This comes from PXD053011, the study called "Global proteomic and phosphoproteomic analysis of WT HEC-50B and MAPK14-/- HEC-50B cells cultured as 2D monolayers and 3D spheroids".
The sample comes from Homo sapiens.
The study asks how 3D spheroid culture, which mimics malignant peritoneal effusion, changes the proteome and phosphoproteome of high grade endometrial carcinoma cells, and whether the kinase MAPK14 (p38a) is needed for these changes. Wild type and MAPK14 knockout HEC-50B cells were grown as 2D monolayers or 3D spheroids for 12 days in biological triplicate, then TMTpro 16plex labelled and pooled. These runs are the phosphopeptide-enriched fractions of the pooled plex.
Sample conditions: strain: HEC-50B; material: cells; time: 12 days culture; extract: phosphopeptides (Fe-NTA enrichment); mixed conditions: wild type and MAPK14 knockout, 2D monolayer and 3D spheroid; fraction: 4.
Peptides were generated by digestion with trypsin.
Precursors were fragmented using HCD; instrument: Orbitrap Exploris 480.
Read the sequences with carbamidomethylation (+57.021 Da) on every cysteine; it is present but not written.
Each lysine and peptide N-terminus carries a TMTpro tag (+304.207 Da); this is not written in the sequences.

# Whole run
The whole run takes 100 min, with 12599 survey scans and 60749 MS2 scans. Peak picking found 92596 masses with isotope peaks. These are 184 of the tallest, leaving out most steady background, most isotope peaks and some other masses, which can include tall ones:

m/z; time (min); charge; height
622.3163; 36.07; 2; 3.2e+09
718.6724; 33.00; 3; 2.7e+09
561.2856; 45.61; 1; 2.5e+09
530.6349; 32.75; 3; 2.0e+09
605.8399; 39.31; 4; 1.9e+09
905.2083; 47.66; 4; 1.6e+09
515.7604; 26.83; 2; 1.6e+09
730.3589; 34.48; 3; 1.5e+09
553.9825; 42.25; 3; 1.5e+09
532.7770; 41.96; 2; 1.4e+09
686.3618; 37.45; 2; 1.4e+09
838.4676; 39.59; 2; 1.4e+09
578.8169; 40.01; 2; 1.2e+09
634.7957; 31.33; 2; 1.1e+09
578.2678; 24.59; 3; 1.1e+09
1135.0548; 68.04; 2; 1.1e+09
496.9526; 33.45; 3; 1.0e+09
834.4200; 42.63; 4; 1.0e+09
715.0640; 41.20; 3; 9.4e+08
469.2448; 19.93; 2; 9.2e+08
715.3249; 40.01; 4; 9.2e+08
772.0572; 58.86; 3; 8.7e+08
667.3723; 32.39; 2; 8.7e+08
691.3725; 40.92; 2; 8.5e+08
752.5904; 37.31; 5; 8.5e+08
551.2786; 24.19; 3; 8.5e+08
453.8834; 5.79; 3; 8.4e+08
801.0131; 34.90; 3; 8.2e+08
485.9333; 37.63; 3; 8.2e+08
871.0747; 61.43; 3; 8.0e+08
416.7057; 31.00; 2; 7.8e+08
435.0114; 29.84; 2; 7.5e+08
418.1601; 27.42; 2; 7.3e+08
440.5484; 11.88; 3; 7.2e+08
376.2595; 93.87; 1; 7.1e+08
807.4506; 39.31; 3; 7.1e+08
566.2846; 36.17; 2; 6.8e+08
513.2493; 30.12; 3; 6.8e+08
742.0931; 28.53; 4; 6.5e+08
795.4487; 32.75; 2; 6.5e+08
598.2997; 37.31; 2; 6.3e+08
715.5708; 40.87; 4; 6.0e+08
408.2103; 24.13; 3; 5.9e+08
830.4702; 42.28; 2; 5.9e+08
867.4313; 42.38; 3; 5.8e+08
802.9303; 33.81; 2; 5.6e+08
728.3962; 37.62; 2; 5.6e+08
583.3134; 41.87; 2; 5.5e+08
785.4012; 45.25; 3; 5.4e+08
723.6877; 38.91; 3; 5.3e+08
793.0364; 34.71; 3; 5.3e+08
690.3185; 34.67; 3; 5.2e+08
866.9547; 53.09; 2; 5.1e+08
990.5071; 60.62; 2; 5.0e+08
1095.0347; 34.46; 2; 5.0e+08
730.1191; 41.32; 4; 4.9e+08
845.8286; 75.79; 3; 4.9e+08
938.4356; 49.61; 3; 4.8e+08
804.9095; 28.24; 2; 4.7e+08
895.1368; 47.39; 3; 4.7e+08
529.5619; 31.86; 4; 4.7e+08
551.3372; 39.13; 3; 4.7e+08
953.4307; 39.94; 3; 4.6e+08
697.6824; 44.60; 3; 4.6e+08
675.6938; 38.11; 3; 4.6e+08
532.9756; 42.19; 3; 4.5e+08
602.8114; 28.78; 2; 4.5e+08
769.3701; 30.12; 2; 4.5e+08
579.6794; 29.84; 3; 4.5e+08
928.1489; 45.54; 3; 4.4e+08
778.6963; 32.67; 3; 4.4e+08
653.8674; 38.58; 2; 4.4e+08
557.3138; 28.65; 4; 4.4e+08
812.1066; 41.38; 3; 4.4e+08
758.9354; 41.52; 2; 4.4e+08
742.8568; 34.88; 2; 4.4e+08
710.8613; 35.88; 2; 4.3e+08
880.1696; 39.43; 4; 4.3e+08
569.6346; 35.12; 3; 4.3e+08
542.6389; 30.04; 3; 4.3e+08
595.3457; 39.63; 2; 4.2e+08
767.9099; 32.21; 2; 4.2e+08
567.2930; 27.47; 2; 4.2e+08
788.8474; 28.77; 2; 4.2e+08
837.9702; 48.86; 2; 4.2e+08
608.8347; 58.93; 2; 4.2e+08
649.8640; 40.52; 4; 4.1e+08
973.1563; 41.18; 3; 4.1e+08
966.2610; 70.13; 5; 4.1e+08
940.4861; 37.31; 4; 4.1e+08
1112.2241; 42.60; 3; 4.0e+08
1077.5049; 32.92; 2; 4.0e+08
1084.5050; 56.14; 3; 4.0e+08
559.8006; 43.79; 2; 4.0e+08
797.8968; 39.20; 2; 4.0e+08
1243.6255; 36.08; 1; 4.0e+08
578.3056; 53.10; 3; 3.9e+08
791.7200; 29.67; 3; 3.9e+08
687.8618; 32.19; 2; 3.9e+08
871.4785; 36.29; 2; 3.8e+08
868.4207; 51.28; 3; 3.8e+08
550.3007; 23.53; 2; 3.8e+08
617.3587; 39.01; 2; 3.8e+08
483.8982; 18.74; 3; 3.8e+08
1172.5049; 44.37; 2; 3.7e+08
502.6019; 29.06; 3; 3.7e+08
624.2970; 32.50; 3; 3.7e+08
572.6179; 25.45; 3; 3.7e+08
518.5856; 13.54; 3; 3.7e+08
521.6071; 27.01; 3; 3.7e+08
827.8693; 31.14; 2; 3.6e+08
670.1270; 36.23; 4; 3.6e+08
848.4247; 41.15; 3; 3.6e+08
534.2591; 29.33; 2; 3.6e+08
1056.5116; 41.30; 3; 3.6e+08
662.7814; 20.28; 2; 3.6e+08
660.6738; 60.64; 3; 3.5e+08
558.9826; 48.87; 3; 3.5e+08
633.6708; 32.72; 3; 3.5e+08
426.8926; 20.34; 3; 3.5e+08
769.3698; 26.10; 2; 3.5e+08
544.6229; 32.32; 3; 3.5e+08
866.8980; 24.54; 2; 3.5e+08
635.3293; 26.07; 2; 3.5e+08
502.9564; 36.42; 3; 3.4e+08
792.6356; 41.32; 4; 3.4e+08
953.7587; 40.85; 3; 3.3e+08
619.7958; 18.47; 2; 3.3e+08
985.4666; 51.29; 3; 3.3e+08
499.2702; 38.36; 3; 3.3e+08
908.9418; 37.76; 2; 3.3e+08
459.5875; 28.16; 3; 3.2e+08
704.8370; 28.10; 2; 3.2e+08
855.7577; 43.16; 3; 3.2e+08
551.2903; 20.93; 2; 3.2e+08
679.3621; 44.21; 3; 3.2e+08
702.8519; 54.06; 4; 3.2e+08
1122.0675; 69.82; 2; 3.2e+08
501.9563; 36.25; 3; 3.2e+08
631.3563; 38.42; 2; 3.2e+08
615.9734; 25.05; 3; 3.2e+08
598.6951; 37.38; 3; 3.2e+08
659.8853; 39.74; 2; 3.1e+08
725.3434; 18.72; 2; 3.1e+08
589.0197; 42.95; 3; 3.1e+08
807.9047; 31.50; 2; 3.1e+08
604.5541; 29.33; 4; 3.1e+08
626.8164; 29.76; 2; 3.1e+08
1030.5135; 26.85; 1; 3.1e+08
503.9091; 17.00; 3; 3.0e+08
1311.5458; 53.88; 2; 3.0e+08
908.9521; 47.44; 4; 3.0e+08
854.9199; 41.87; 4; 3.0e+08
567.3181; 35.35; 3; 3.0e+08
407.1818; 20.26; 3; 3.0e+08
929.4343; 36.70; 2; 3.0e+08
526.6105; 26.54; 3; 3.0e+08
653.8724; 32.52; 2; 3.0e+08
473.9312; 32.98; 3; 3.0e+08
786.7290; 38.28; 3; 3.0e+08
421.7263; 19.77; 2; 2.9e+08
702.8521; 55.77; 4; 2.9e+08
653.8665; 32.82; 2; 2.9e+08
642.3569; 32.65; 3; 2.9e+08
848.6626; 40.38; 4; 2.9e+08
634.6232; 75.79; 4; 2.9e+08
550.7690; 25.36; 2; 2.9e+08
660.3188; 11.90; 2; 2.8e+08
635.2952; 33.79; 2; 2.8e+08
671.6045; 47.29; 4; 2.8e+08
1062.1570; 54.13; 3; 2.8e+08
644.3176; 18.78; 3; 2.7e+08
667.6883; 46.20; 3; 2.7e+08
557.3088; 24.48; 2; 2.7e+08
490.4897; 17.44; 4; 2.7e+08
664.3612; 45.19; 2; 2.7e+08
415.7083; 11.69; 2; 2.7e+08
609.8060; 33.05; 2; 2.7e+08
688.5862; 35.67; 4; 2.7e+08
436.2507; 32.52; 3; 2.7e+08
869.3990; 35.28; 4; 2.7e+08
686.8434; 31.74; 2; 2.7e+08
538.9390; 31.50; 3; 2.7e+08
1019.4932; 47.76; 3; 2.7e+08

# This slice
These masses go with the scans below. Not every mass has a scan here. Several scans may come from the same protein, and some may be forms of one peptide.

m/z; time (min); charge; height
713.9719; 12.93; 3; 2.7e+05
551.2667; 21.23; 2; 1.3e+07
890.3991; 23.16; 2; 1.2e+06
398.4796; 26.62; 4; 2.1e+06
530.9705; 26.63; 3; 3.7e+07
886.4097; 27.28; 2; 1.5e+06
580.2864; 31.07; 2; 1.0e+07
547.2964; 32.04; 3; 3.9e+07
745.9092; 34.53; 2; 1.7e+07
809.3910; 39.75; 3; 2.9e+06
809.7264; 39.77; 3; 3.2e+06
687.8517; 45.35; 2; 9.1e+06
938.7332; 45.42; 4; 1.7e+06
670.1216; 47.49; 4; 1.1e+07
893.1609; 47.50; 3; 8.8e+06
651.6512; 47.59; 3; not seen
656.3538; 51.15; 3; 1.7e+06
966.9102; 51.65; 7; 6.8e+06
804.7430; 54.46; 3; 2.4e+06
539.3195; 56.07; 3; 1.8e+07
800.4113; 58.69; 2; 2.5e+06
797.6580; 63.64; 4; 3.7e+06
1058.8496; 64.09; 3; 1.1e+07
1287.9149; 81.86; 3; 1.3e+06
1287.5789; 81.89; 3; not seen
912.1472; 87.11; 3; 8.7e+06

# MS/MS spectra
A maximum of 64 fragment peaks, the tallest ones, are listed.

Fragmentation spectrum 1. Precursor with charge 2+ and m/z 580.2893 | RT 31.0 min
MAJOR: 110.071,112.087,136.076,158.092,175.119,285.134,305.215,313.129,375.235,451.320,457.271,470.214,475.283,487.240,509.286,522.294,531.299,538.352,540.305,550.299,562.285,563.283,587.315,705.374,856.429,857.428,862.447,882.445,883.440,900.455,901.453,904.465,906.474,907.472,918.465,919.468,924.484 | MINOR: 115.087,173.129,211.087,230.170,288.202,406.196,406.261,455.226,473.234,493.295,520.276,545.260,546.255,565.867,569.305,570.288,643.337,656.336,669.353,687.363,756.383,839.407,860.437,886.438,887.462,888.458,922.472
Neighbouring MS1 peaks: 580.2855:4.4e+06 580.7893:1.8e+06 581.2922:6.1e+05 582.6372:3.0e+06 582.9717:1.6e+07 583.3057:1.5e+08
Rank 1: TS(+79.97)PDSLR [confident, 99%]
From: Serine/arginine-rich splicing factor 8 (SRSF8, Q9BRL6) (or a close relative)
Peak identities:
112.087: Imm-R-NH3
158.092: y1-NH3
175.119: y1
288.202: y2
305.215: intact tag
375.235: y3
406.261: b1
473.234: y4-NH3
475.283: b2-H3PO4
531.299: precursor-H3PO4^2
545.260: a2
569.305: y5-H2O
570.288: y5-NH3
587.315: y5
656.336: y6-H3PO4
687.363: b4-H3PO4

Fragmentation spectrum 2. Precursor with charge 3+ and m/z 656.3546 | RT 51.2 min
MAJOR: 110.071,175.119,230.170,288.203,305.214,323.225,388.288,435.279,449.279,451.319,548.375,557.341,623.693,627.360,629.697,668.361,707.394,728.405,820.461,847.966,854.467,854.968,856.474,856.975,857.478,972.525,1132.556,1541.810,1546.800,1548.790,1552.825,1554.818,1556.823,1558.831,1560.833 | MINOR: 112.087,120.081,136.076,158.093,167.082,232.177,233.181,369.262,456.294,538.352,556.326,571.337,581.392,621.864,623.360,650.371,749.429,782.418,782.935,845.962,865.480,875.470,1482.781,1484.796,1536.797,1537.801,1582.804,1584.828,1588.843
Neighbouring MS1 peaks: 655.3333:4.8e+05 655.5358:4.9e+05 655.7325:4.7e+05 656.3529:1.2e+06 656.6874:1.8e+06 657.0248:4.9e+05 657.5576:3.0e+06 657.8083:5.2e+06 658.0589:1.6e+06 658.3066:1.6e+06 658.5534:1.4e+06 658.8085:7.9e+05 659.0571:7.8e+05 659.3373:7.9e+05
Rank 1: KCPFTGNVS(+79.97)IR [confident, 99%]
From: Small ribosomal subunit protein uS17 (RPS11, P62280)
Peak identities:
112.087: Imm-R-NH3
120.081: Imm-F
158.093: y1-NH3
175.119: y1
288.203: y2
305.214: intact tag
369.262: b1^2
449.279: b2^2
456.294: y4-H3PO4
571.337: b4^2
621.864: b5^2
623.693: precursor-H3PO4^3
627.360: y6-H3PO4
650.371: b6^2
707.394: b7^2
728.405: y7-H3PO4
875.470: y8-H3PO4
972.525: y9-H3PO4
1132.556: y10-H3PO4

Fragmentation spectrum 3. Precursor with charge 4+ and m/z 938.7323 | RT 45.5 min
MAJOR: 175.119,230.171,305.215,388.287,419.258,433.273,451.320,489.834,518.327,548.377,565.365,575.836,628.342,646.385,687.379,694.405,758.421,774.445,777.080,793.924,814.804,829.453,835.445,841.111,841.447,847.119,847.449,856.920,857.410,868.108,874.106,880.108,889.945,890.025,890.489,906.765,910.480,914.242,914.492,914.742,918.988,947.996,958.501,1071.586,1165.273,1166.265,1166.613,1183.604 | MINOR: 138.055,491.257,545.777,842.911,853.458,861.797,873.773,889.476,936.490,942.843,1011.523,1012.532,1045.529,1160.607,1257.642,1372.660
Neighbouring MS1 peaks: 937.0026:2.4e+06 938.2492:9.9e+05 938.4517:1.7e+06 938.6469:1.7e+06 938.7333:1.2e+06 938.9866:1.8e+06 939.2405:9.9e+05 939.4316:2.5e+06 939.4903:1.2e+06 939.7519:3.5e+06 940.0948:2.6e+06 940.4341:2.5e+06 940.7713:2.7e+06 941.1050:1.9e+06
Rank 1: KIQQGEEEEKES(+79.97)SGEIEAAPVTGTGR [possible, 45%]; or KIQQGEEEEKESS(+79.97)GEIEAAPVTGTGR [possible, 45%]
The peaks do not settle the modification site.
From: HEAT repeat-containing protein 6 (HEATR6, Q6AI08)
Peak identities, taking the likeliest candidate:
175.119: y1
305.215: intact tag
489.834: b3^2
491.257: y5
687.379: y7
758.421: y8
829.453: y9
914.242: precursor-H3PO4^4
914.492: precursor-H3PO4^4 isotope
914.742: precursor-H3PO4^4 2nd isotope
958.501: y10
1071.586: y11
1183.604: y12-NH3
1257.642: y13

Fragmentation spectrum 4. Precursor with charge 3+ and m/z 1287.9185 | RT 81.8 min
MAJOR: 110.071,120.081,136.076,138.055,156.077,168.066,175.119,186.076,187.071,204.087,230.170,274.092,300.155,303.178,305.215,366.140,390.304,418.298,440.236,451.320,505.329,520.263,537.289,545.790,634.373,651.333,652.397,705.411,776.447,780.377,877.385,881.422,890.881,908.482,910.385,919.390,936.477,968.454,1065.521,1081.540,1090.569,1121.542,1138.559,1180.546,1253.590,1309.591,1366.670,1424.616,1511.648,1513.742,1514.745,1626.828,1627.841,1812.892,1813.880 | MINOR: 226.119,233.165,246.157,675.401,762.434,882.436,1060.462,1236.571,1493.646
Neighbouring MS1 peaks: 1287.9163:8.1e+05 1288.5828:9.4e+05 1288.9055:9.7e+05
Rank 1: LSEAACEDEDSAS(+79.97)EGLGELFLDGLSTENPHGAR isolated at M+1 [probable, 90%]; or LSEAACEDEDS(+79.97)ASEGLGELFLDGLSTENPHGAR isolated at M+1 [unlikely, 10%]
The peaks do not settle the modification site.
From: Tetratricopeptide repeat protein 4 (TTC4, O95801)
Peak identities, taking the likeliest candidate:
110.071: Imm-H
120.081: Imm-F
175.119: y1
187.071: int. EG
246.157: y2
300.155: int. EGL
303.178: y3
305.215: intact tag
390.304: a1
418.298: b1
440.236: y4
505.329: b2
520.263: y5-NH3
537.289: y5
634.373: b3
651.333: y6
705.411: b4
776.447: b5
780.377: y7
881.422: y8
908.482: a6
936.477: b6
968.454: y9
1065.521: b7
1081.540: y10
1121.542: y11-NH3
1138.559: y11
1180.546: b8
1236.571: y12-NH3
1253.590: y12
1309.591: b9
1366.670: y13
1424.616: b10
1493.646: b11-H2O
1511.648: b11
1513.742: y14
1514.745: y14 isotope
1626.828: y15
1627.841: y15 isotope
1812.892: y17

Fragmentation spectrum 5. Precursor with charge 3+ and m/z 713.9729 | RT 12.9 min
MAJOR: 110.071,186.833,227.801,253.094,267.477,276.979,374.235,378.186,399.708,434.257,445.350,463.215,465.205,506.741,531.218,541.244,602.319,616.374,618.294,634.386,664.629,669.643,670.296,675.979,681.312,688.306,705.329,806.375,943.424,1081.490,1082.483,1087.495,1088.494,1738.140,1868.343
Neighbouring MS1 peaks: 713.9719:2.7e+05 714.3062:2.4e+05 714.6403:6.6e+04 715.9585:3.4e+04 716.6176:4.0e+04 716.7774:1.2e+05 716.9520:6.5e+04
Rank 1: EHDS(+79.97)AEGSHTSGQSNGR [confident, 99%]
From: Protein argonaute-2 (AGO2, Q9UKV8)
Peak identities:
110.071: Imm-H
253.094: int. HD
378.186: b4-H3PO4^2
434.257: b1
463.215: y9-H2O^2
506.741: b7-H3PO4^2
618.294: y6
681.312: precursor-H3PO4^3
688.306: y7-NH3
705.329: y7
806.375: y8
943.424: y9
1087.495: y11
1088.494: y11 isotope

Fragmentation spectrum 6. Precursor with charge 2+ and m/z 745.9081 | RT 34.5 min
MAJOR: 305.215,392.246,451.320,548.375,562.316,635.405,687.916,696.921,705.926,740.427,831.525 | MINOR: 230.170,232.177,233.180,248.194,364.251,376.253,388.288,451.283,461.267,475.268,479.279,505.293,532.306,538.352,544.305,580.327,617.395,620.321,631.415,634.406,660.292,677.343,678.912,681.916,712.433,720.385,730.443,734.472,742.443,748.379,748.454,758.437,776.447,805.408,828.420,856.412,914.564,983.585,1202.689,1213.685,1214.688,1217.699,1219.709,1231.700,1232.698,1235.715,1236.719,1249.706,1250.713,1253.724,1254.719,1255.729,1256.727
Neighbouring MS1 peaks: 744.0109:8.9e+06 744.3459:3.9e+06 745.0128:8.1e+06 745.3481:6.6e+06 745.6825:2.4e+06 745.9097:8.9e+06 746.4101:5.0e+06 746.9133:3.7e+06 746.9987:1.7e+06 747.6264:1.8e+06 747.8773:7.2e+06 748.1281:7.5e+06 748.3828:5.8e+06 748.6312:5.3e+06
Rank 1: SST(+79.97)PVPSK [confident, 98%]
From: Protein ECT2 (ECT2, Q9H8V3)
Peak identities:
305.215: intact tag
364.251: a1
392.246: b1
451.283: a2
451.320: y1
461.267: b2-H2O
479.279: b2
538.352: y2
562.316: b3-H3PO4
617.395: y3-H2O
635.405: y3
660.292: b3
696.921: precursor-H3PO4^2
734.472: y4
758.437: b5-H3PO4
828.420: a5
831.525: y5
856.412: b5
914.564: y6-H3PO4

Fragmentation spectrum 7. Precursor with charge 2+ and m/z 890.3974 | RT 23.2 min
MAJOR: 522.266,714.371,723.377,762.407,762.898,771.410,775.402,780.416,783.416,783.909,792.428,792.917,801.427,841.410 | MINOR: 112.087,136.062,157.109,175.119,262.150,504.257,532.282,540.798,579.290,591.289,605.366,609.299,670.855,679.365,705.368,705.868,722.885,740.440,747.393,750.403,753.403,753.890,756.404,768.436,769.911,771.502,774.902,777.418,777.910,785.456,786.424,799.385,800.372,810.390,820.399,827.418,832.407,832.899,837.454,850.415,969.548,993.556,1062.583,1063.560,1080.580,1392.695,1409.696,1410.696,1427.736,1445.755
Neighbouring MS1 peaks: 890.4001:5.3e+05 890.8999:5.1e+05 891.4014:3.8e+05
Rank 1: GSRYS(+79.97)RS(+79.97)PYSR [likely, 75%]; or GSRYS(+79.97)RSPYS(+79.97)R [unlikely, 15%]
The peaks do not settle the modification site.
From: Serine/arginine-rich splicing factor 8 (SRSF8, Q9BRL6)
Peak identities, taking the likeliest candidate:
112.087: Imm-R-NH3
157.109: y1-H2O
175.119: y1
262.150: y2
504.257: y4-H2O
522.266: y4
591.289: y5-H3PO4
605.366: b3
740.440: a4
747.393: y6-H3PO4
768.436: b4
837.454: b5-H3PO4
841.410: precursor-H3PO4^2
993.556: b6-H3PO4

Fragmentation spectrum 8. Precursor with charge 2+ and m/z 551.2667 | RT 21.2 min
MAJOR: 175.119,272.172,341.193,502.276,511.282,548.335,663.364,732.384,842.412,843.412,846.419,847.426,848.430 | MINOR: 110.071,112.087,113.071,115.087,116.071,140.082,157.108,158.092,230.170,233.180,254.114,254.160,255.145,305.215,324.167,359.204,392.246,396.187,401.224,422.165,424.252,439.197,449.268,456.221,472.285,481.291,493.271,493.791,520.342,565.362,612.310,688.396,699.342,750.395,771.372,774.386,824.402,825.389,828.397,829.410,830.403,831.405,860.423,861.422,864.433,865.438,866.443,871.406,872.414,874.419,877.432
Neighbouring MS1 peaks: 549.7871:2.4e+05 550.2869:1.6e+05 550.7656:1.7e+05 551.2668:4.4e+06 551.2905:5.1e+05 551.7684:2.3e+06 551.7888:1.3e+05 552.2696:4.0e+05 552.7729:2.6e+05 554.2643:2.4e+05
Rank 1: SGVDS(+79.97)PR [confident, 99%]
From: WAS/WASL-interacting protein family member 1 (WIPF1, O43516)
Peak identities:
112.087: Imm-R-NH3
157.108: y1-H2O
158.092: y1-NH3
175.119: y1
254.160: y2-H2O
255.145: y2-NH3
272.172: y2
305.215: intact tag
341.193: y3-H3PO4
392.246: b1
449.268: b2
456.221: y4-H3PO4
502.276: precursor-H3PO4^2
520.342: a3
548.335: b3
612.310: y6-H3PO4
663.364: b4
732.384: b5-H3PO4

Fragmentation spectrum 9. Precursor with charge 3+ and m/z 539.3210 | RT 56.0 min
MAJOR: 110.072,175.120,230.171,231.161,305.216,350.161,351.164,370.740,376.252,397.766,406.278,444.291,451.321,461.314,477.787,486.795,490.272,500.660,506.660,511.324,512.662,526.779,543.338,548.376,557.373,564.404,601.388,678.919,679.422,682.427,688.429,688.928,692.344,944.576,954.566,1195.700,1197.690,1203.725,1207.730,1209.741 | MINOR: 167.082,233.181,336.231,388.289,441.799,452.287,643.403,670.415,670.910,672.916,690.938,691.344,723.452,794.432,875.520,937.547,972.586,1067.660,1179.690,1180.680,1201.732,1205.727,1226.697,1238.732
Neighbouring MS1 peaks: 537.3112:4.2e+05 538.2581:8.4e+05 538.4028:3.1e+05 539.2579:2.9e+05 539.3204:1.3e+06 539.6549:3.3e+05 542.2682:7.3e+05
Rank 1: RLPS(+79.97)VDLK [confident, 99%]
From: Sodium-dependent phosphate transporter 1 (SLC20A1, Q8WUM9)
Peak identities:
231.161: b1^2
305.216: intact tag
336.231: b3^2
370.740: b4-H3PO4^2
451.321: y1
461.314: b1
477.787: b6-H3PO4^2
506.660: precursor-H3PO4^3
526.779: b6^2
557.373: b2-NH3
564.404: y2
679.422: y3
944.576: y6-H3PO4
954.566: b6-H3PO4
1067.660: b7-H3PO4

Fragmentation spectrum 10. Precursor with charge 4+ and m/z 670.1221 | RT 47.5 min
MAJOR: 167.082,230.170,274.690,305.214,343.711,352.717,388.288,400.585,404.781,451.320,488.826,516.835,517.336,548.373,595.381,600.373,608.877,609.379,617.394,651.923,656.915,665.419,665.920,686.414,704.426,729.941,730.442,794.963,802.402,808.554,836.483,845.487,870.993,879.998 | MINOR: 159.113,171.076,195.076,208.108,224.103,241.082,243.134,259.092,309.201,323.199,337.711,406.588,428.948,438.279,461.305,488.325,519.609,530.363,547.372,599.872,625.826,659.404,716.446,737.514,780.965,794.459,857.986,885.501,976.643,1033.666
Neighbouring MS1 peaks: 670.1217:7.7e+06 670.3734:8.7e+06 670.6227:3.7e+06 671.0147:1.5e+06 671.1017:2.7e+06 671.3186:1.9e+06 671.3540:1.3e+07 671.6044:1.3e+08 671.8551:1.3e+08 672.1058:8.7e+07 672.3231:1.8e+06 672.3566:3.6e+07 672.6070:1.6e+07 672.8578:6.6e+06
Rank 1: KAPAGPSLEETSVSS(+79.97)PK [confident, 99%]
From: HEAT repeat-containing protein 6 (HEATR6, Q6AI08)
Peak identities:
241.082: int. EE-H2O
243.134: int. LE
259.092: int. EE
274.690: y2^2
305.214: intact tag
309.201: y3-H3PO4^2
352.717: y4-H3PO4^2
404.781: b2^2
451.320: y1
488.826: b4^2
517.336: b5^2
530.363: y2-H2O
548.373: y2
600.373: b7-H2O^2
609.379: b7^2
617.394: y3-H3PO4
656.915: b8-H2O^2
665.920: b8^2
704.426: y4-H3PO4
730.442: b9^2
737.514: b1
794.963: b10^2
802.402: y4
808.554: b2
836.483: b11-H2O^2
845.487: b11^2
879.998: b12-H2O^2
976.643: b4
1033.666: b5

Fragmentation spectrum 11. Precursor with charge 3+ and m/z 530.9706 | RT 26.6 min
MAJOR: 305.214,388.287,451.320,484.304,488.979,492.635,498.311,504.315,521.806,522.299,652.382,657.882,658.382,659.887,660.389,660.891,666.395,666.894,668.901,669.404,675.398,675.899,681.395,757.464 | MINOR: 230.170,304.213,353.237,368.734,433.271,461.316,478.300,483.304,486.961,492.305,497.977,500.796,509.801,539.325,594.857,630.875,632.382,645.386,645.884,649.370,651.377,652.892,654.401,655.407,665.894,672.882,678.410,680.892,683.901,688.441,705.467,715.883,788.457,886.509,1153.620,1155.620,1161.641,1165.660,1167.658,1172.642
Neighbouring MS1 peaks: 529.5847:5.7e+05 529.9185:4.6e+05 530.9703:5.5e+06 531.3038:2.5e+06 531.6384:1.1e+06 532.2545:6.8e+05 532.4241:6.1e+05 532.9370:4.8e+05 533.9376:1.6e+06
Rank 1: RINS(+79.97)ERK [confident, 99%]
From: E3 ubiquitin-protein ligase CBL (CBL, P22681)
Peak identities:
304.213: y2^2
305.214: intact tag
368.734: y3^2
451.320: y1
461.316: b1
498.311: precursor-H3PO4^3
521.806: b6-H3PO4^2
688.441: b3
757.464: b4-H3PO4
886.509: b5-H3PO4

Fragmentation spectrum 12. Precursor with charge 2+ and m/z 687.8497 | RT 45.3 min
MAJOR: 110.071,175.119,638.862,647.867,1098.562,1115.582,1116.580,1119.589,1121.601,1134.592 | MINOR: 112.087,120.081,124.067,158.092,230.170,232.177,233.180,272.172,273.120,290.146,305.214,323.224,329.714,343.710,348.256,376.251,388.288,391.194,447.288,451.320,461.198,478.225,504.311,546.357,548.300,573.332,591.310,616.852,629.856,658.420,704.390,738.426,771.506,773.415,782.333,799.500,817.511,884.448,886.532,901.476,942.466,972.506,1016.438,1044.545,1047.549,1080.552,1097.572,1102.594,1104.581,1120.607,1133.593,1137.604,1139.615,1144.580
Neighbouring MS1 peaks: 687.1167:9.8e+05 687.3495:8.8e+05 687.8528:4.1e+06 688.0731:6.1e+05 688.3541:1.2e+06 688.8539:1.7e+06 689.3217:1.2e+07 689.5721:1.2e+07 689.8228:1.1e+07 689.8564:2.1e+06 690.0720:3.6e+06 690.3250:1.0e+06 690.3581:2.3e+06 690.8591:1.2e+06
Rank 1: AQS(+79.97)LLSTDR [confident, 99%]
From: 26S proteasome non-ATPase regulatory subunit 11 (PSMD11, O00231)
Peak identities:
112.087: Imm-R-NH3
158.092: y1-NH3
175.119: y1
273.120: y2-NH3
290.146: y2
305.214: intact tag
348.256: a1
376.251: b1
391.194: y3
461.198: y4-NH3
478.225: y4
504.311: b2
573.332: b3-H3PO4
591.310: y5
638.862: precursor-H3PO4^2
704.390: y6
773.415: y7-H3PO4
799.500: b5-H3PO4
886.532: b6-H3PO4
901.476: y8-H3PO4

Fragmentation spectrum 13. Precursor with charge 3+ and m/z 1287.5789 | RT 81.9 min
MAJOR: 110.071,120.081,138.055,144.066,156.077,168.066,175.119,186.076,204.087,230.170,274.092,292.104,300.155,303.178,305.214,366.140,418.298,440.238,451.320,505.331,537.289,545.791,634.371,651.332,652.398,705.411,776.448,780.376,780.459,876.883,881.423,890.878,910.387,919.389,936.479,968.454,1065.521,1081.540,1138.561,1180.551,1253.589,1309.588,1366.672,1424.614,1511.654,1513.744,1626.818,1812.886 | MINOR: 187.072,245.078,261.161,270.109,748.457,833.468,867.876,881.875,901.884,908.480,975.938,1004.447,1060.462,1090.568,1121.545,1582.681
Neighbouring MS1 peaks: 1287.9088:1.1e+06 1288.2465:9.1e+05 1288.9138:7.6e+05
Rank 1: LSEAACEDEDSAS(+79.97)EGLGELFLDGLSTENPHGAR [probable, 95%]
From: Tetratricopeptide repeat protein 4 (TTC4, O95801)
Peak identities:
110.071: Imm-H
120.081: Imm-F
175.119: y1
187.072: int. EG
245.078: int. ED
261.161: int. LF
300.155: int. EGL
303.178: y3
305.214: intact tag
418.298: b1
440.238: y4
505.331: b2
537.289: y5
634.371: b3
651.332: y6
705.411: b4
748.457: a5
776.448: b5
780.376: y7
881.423: y8
908.480: a6
936.479: b6
968.454: y9
1065.521: b7
1081.540: y10
1138.561: y11
1180.551: b8
1253.589: y12
1309.588: b9
1366.672: y13
1424.614: b10
1511.654: b11
1513.744: y14
1582.681: b12
1626.818: y15
1812.886: y17

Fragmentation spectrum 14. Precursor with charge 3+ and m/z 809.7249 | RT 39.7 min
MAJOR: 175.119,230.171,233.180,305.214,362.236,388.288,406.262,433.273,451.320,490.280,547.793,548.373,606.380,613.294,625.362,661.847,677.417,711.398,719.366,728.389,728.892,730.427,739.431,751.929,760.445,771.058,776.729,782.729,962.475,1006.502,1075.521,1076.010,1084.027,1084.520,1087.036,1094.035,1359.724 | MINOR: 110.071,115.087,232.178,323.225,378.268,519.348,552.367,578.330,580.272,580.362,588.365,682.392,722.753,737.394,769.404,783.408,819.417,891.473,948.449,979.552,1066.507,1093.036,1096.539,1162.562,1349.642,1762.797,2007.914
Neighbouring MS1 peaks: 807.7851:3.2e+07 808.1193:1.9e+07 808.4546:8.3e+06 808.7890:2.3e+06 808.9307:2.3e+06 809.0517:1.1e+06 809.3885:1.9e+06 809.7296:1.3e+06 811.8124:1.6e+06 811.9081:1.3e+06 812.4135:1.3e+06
Rank 1: TLSTS(+79.97)DDVEDRENEK isolated at M+1 [possible, 60%]; or TLST(+79.97)SDDVEDRENEK isolated at M+1 [unlikely, 30%]
The peaks do not settle the modification site.
From: Exocyst complex component 4 (EXOC4, Q96A65)
Peak identities, taking the likeliest candidate:
305.214: intact tag
378.268: a1
406.262: b1
451.320: y1
490.280: y5^2
519.348: b2
547.793: y6^2
580.362: y2
588.365: b3-H2O
606.380: b3
661.847: y8^2
719.366: y9^2
776.729: precursor-H3PO4^3
891.473: b6-H3PO4
979.552: y5
1006.502: b7-H3PO4
1349.642: b10-H3PO4

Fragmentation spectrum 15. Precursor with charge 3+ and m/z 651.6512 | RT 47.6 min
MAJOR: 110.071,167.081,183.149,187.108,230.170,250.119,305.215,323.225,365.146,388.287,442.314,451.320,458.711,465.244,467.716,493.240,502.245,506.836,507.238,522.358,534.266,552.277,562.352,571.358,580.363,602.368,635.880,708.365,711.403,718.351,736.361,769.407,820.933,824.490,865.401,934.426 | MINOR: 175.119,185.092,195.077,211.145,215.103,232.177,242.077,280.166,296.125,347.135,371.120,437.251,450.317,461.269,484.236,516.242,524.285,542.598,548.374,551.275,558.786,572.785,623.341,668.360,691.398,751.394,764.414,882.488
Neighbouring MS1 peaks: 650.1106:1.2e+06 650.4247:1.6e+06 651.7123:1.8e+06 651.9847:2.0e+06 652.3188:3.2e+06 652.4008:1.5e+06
Rank 1: CSPSES(+79.97)PLMEK [confident, 99%]
From: Sodium-dependent phosphate transporter 1 (SLC20A1, Q8WUM9)
Peak identities:
167.081: int. SP-H2O
183.149: int. PL-CO
185.092: int. SP
211.145: int. PL
305.215: intact tag
437.251: a1
451.320: y1
461.269: y5^2
465.244: b1
524.285: a2
534.266: b2-H2O
552.277: b2
562.352: y2-H2O
580.363: y2
708.365: a4
711.403: y3
718.351: b4-H2O
736.361: b4
824.490: y4
865.401: b5
934.426: b6-H3PO4

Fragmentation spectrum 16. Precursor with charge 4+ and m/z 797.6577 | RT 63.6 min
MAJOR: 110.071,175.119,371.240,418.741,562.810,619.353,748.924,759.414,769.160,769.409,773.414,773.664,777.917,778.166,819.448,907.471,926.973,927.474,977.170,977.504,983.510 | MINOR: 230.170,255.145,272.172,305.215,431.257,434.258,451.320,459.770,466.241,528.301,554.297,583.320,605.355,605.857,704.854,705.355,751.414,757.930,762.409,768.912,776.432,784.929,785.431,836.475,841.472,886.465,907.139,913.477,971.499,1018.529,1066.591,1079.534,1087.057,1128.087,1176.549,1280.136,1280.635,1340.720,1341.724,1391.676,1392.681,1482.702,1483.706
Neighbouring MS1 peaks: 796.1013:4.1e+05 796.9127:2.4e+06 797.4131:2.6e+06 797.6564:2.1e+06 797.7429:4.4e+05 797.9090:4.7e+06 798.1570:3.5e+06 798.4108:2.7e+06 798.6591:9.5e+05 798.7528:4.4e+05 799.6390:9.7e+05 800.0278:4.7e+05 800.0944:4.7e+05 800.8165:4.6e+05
Rank 1: ELTNRHS(+79.97)LPFSLPSQMEPRPDVPR [confident, 98%]
From: E3 ubiquitin-protein ligase CBL (CBL, P22681)
Peak identities:
110.071: Imm-H
175.119: y1
255.145: y2-NH3
272.172: y2
305.215: intact tag
371.240: y3
418.741: y7^2
434.258: b1
459.770: b5^2
466.241: int. PRPD
528.301: b6^2
562.810: b7-H3PO4^2
583.320: y5
619.353: b8-H3PO4^2
704.854: y12^2
705.355: y12^2 isotope
784.929: b11-H3PO4^2
785.431: b11-H3PO4^2 isotope
819.448: y7-NH3
836.475: y7
841.472: b12-H3PO4^2
926.973: y16^2
927.474: y16^2 isotope
983.510: y17^2
1079.534: y9-NH3
1391.676: y12-NH3
1392.681: y12-NH3 isotope

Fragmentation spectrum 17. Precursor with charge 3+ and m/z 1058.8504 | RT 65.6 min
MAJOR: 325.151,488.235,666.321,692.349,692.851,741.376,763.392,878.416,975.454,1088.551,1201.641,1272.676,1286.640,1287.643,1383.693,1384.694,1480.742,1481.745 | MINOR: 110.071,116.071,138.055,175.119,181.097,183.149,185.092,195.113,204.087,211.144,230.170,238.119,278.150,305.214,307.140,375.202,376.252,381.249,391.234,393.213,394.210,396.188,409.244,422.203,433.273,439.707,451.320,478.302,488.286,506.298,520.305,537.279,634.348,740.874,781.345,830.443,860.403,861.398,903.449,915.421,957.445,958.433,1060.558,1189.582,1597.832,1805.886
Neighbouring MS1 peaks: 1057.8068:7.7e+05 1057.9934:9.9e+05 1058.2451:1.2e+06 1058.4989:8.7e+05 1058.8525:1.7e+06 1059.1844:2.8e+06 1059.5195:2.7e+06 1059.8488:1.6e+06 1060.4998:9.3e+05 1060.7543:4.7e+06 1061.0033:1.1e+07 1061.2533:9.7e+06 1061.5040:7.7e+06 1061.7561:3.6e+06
Rank 1: AGSNEDPILAPSGT(+79.97)PPPTIPPDETFGGR [likely, 70%]; or AGSNEDPILAPS(+79.97)GTPPPTIPPDETFGGR [unlikely, 30%]
The peaks do not settle the modification site.
From: Proline-, glutamic acid- and leucine-rich protein 1 (PELP1, Q8IZL8)
Peak identities, taking the likeliest candidate:
175.119: y1
183.149: int. PI-CO
185.092: int. PS
195.113: int. PP
211.144: int. PI
305.214: intact tag
325.151: y6-NH3^2
376.252: b1
393.213: int. PPPT
409.244: int. PPTI
433.273: b2
439.707: y8^2
488.235: y9^2
506.298: int. PPPTI
520.305: b3
537.279: y5
634.348: b4
666.321: y6
692.349: y13^2
692.851: y13^2 isotope
740.874: y14^2
741.376: y14^2 isotope
763.392: b5
781.345: y7
860.403: b6-H2O
861.398: b6-NH3
878.416: b6
1060.558: a8
1088.551: b8
1189.582: y11
1201.641: b9
1272.676: b10
1286.640: y12
1287.643: y12 isotope
1383.693: y13
1384.694: y13 isotope
1480.742: y14
1481.745: y14 isotope

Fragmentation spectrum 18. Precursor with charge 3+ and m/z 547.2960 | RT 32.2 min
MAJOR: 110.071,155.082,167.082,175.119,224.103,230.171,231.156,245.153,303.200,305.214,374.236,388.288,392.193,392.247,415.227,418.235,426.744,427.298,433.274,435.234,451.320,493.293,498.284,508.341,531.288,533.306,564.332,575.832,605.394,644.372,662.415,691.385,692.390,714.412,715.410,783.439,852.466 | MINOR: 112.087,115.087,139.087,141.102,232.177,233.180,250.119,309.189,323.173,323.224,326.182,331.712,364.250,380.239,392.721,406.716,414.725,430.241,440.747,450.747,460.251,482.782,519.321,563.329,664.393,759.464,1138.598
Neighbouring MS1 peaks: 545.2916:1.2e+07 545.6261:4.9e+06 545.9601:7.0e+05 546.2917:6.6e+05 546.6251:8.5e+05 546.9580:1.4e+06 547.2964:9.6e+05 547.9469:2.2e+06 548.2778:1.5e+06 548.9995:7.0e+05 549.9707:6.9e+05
Rank 1: SPPQS(+79.97)PGPGK [confident, 99%]
From: Thioredoxin reductase 3 (TXNRD3, Q86VQ6)
Peak identities:
303.200: y3^2
305.214: intact tag
323.173: int. PPQ
331.712: y4^2
364.250: a1
380.239: y5^2
392.247: b1
451.320: y1
508.341: y2
575.832: y9-H3PO4^2
605.394: y3
662.415: y4
714.412: b4
759.464: y5
783.439: b5-H3PO4

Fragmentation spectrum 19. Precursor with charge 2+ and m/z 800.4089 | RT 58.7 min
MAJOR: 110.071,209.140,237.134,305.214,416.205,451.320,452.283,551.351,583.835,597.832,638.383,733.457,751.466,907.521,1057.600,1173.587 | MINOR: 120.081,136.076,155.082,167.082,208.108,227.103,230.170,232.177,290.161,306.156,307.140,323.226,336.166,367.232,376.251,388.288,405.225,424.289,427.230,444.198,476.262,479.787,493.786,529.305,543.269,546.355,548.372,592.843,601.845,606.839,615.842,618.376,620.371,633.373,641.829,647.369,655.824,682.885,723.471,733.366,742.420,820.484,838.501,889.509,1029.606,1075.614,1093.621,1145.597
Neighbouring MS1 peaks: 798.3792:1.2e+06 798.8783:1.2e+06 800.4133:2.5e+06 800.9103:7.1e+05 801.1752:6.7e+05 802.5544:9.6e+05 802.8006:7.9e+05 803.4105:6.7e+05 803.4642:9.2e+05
Rank 1: FVSISS(+79.97)PAHVAT [confident, 99%]
From: E3 ubiquitin-protein ligase CBL (CBL, P22681)
Peak identities:
110.071: Imm-H
120.081: Imm-F
209.140: int. HV-CO
237.134: int. HV
305.214: intact tag
306.156: int. PAH
405.225: int. PAHV
424.289: a1
427.230: y4
452.283: b1
476.262: int. PAHVA
551.351: b2
606.839: b9-H3PO4^2
620.371: b3-H2O
638.383: b3
655.824: b9^2
723.471: a4
733.457: b4-H2O
751.466: b4
820.484: b5-H2O
838.501: b5
907.521: b6-H3PO4
1075.614: b8-H3PO4
1145.597: a8
1173.587: b8

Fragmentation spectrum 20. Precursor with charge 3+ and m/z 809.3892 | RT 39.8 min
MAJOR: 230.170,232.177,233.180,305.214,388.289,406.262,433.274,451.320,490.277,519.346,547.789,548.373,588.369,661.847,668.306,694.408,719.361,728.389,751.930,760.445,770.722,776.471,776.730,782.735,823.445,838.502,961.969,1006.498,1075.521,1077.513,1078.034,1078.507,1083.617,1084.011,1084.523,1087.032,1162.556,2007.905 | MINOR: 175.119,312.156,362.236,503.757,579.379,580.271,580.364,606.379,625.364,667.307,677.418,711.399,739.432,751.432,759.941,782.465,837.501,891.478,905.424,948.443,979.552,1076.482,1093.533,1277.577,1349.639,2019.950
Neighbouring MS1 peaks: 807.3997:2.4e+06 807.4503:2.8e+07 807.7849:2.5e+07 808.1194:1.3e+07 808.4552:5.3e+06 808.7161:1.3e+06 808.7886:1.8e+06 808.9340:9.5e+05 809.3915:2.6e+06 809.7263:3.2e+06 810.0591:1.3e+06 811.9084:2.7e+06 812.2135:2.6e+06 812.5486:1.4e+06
Rank 1: TLSTS(+79.97)DDVEDRENEK [possible, 55%]; or TLST(+79.97)SDDVEDRENEK [unlikely, 35%]; or TLS(+79.97)TSDDVEDRENEK [unlikely, 5%]
The peaks do not settle the modification site.
From: Exocyst complex component 4 (EXOC4, Q96A65)
Peak identities, taking the likeliest candidate:
305.214: intact tag
406.262: b1
451.320: y1
490.277: y5^2
519.346: b2
547.789: y6^2
580.364: y2
588.369: b3-H2O
606.379: b3
661.847: y8^2
694.408: y3
719.361: y9^2
776.730: precursor-H3PO4^3
823.445: y4
891.478: b6-H3PO4
905.424: y13-H3PO4^2
961.969: y14-H3PO4^2
979.552: y5
1006.498: b7-H3PO4
1349.639: b10-H3PO4

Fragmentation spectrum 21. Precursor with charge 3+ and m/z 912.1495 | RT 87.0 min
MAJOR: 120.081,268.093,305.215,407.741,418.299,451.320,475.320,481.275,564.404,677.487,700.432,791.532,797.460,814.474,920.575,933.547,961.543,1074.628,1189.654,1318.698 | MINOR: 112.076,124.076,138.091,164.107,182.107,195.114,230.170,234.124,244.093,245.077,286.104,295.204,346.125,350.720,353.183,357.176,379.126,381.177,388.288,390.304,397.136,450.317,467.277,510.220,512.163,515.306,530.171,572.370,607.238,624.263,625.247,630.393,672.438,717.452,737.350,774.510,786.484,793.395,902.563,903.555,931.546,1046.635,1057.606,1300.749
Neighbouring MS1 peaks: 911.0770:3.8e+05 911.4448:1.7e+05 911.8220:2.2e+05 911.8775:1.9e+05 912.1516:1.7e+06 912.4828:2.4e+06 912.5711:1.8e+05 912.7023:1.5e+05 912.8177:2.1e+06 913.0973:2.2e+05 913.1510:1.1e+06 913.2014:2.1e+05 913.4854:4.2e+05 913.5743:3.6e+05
Rank 1: LGPQNFIDETS(+79.97)DIENLLK [likely, 75%]; or LGPQNFIDET(+79.97)SDIENLLK [unlikely, 20%]
The peaks do not settle the modification site.
From: Ribosome biogenesis protein BMS1 homolog (BMS1, Q14692)
Peak identities, taking the likeliest candidate:
120.081: Imm-F
244.093: int. EN
245.077: int. DE
305.215: intact tag
346.125: int. DET
357.176: int. IEN
390.304: a1
418.299: b1
451.320: y1
475.320: b2
564.404: y2
572.370: b3
672.438: a4
677.487: y3
700.432: b4
774.510: y4-NH3
786.484: a5
791.532: y4
814.474: b5
902.563: y5-H2O
903.555: y5-NH3
920.575: y5
933.547: a6
961.543: b6
1046.635: a7
1057.606: b7-NH3
1074.628: b7
1189.654: b8
1318.698: b9

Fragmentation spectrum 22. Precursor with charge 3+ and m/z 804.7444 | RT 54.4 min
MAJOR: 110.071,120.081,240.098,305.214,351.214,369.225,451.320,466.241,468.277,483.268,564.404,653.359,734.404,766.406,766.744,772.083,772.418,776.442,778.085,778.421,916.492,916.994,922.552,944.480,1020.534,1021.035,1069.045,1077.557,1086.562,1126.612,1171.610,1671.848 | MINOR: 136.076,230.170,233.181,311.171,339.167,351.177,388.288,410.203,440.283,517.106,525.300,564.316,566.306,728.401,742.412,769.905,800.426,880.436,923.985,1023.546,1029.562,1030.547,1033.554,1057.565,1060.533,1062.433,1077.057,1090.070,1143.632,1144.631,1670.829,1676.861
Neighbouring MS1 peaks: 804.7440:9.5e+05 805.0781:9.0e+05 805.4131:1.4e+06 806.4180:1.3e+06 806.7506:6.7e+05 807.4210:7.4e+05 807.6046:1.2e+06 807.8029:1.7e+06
Rank 1: YGQFSGLNPGGRPIT(+79.97)PPRN [confident, 99%]
From: Serine/threonine-protein phosphatase PP1-alpha catalytic subunit (PPP1CA, P62136)
Peak identities:
120.081: Imm-F
136.076: Imm-Y
305.214: intact tag
351.214: int. PPR
440.283: a1
466.241: y4-NH3
468.277: b1
483.268: y4
525.300: b2
566.306: y5-H3PO4
653.359: b3
769.905: b12^2
772.083: precursor-H3PO4^3
776.442: y7-H3PO4
800.426: b4
880.436: y16^2
916.492: b15-H3PO4^2
916.994: b15-H3PO4^2 isotope
923.985: y18-H3PO4^2
944.480: b6
1057.565: b7
1143.632: y11-H3PO4
1144.631: y11-H3PO4 isotope
1171.610: b8

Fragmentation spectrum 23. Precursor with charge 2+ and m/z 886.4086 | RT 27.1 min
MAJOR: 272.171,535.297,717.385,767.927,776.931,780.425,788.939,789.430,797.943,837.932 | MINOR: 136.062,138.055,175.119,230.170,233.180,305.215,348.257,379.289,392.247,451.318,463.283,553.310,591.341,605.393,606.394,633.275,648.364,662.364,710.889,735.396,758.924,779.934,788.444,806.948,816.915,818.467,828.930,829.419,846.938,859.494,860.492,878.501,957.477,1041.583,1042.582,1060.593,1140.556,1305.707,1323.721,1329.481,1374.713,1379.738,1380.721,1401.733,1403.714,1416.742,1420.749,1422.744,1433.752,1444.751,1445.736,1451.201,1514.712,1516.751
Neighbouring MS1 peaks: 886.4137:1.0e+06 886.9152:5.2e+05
Rank 1: SAGAGS(+79.97)PARPPS(+79.97)PR [probable, 90%]
From: U7 snRNA-associated Sm-like protein LSm11 (LSM11, P83369)
Peak identities:
175.119: y1
272.171: y2
305.215: intact tag
392.247: b1
463.283: b2
535.297: y5-H3PO4
591.341: b4
633.275: y5
648.364: b5
717.385: b6-H3PO4
859.494: y8-H3PO4
1041.583: b9-H3PO4

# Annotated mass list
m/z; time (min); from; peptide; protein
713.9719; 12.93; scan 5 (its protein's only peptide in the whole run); EHDS(+79.97)AEGSHTSGQSNGR; AGO2 (rests on one peptide)
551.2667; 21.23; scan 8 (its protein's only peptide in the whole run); SGVDS(+79.97)PR; WIPF1 (rests on one peptide)
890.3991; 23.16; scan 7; GSRYS(+79.97)RS(+79.97)PYSR (site uncertain); SRSF8
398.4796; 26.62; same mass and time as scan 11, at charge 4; RINS(+79.97)ERK; CBL
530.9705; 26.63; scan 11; RINS(+79.97)ERK; CBL
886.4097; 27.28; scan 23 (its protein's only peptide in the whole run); SAGAGS(+79.97)PARPPS(+79.97)PR; LSM11 (rests on one peptide)
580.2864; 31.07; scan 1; TS(+79.97)PDSLR; SRSF8 (or a close relative)
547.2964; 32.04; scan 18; SPPQS(+79.97)PGPGK; TXNRD3
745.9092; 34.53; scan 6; SST(+79.97)PVPSK; ECT2
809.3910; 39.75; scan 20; TLSTS(+79.97)DDVEDRENEK (site uncertain); EXOC4
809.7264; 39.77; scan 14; TLSTS(+79.97)DDVEDRENEK isolated at M+1 (site uncertain); EXOC4
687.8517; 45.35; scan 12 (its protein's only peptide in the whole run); AQS(+79.97)LLSTDR; PSMD11 (rests on one peptide)
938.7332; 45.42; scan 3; KIQQGEEEEKES(+79.97)SGEIEAAPVTGTGR (site uncertain); HEATR6
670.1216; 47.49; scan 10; KAPAGPSLEETSVSS(+79.97)PK; HEATR6
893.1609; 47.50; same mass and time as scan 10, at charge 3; KAPAGPSLEETSVSS(+79.97)PK; HEATR6
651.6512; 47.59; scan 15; CSPSES(+79.97)PLMEK; SLC20A1
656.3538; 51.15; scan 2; KCPFTGNVS(+79.97)IR; RPS11
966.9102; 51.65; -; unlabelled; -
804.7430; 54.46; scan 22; YGQFSGLNPGGRPIT(+79.97)PPRN; PPP1CA
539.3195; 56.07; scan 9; RLPS(+79.97)VDLK; SLC20A1
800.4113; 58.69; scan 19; FVSISS(+79.97)PAHVAT; CBL
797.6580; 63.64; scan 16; ELTNRHS(+79.97)LPFSLPSQMEPRPDVPR; CBL
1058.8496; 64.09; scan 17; AGSNEDPILAPSGT(+79.97)PPPTIPPDETFGGR (site uncertain); PELP1
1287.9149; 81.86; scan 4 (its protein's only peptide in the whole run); LSEAACEDEDSAS(+79.97)EGLGELFLDGLSTENPHGAR isolated at M+1 (site uncertain); TTC4 (rests on one peptide)
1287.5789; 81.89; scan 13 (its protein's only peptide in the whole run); LSEAACEDEDSAS(+79.97)EGLGELFLDGLSTENPHGAR; TTC4 (rests on one peptide)
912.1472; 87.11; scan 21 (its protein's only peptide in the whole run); LGPQNFIDETS(+79.97)DIENLLK (site uncertain); BMS1 (rests on one peptide)

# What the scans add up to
- Scans 1 and 7: 2 peptides of Serine/arginine-rich splicing factor 8 (SRSF8, Q9BRL6). These scans cover residues 25-31 and 152-162 of its 282 residues. 1 of the peptides could also come from a close relative.
- Scans 3 and 10: 2 peptides of HEAT repeat-containing protein 6 (HEATR6, Q6AI08). These scans cover residues 325-350 and 629-645 of its 1181 residues.
- Scans 9 and 15: 2 peptides of Sodium-dependent phosphate transporter 1 (SLC20A1, Q8WUM9). These scans cover residues 264-274 and 332-339 of its 679 residues.
- Scans 11, 16 and 19: 3 peptides of E3 ubiquitin-protein ligase CBL (CBL, P22681). These scans cover residues 613-636, 830-836 and 895-906 of its 906 residues.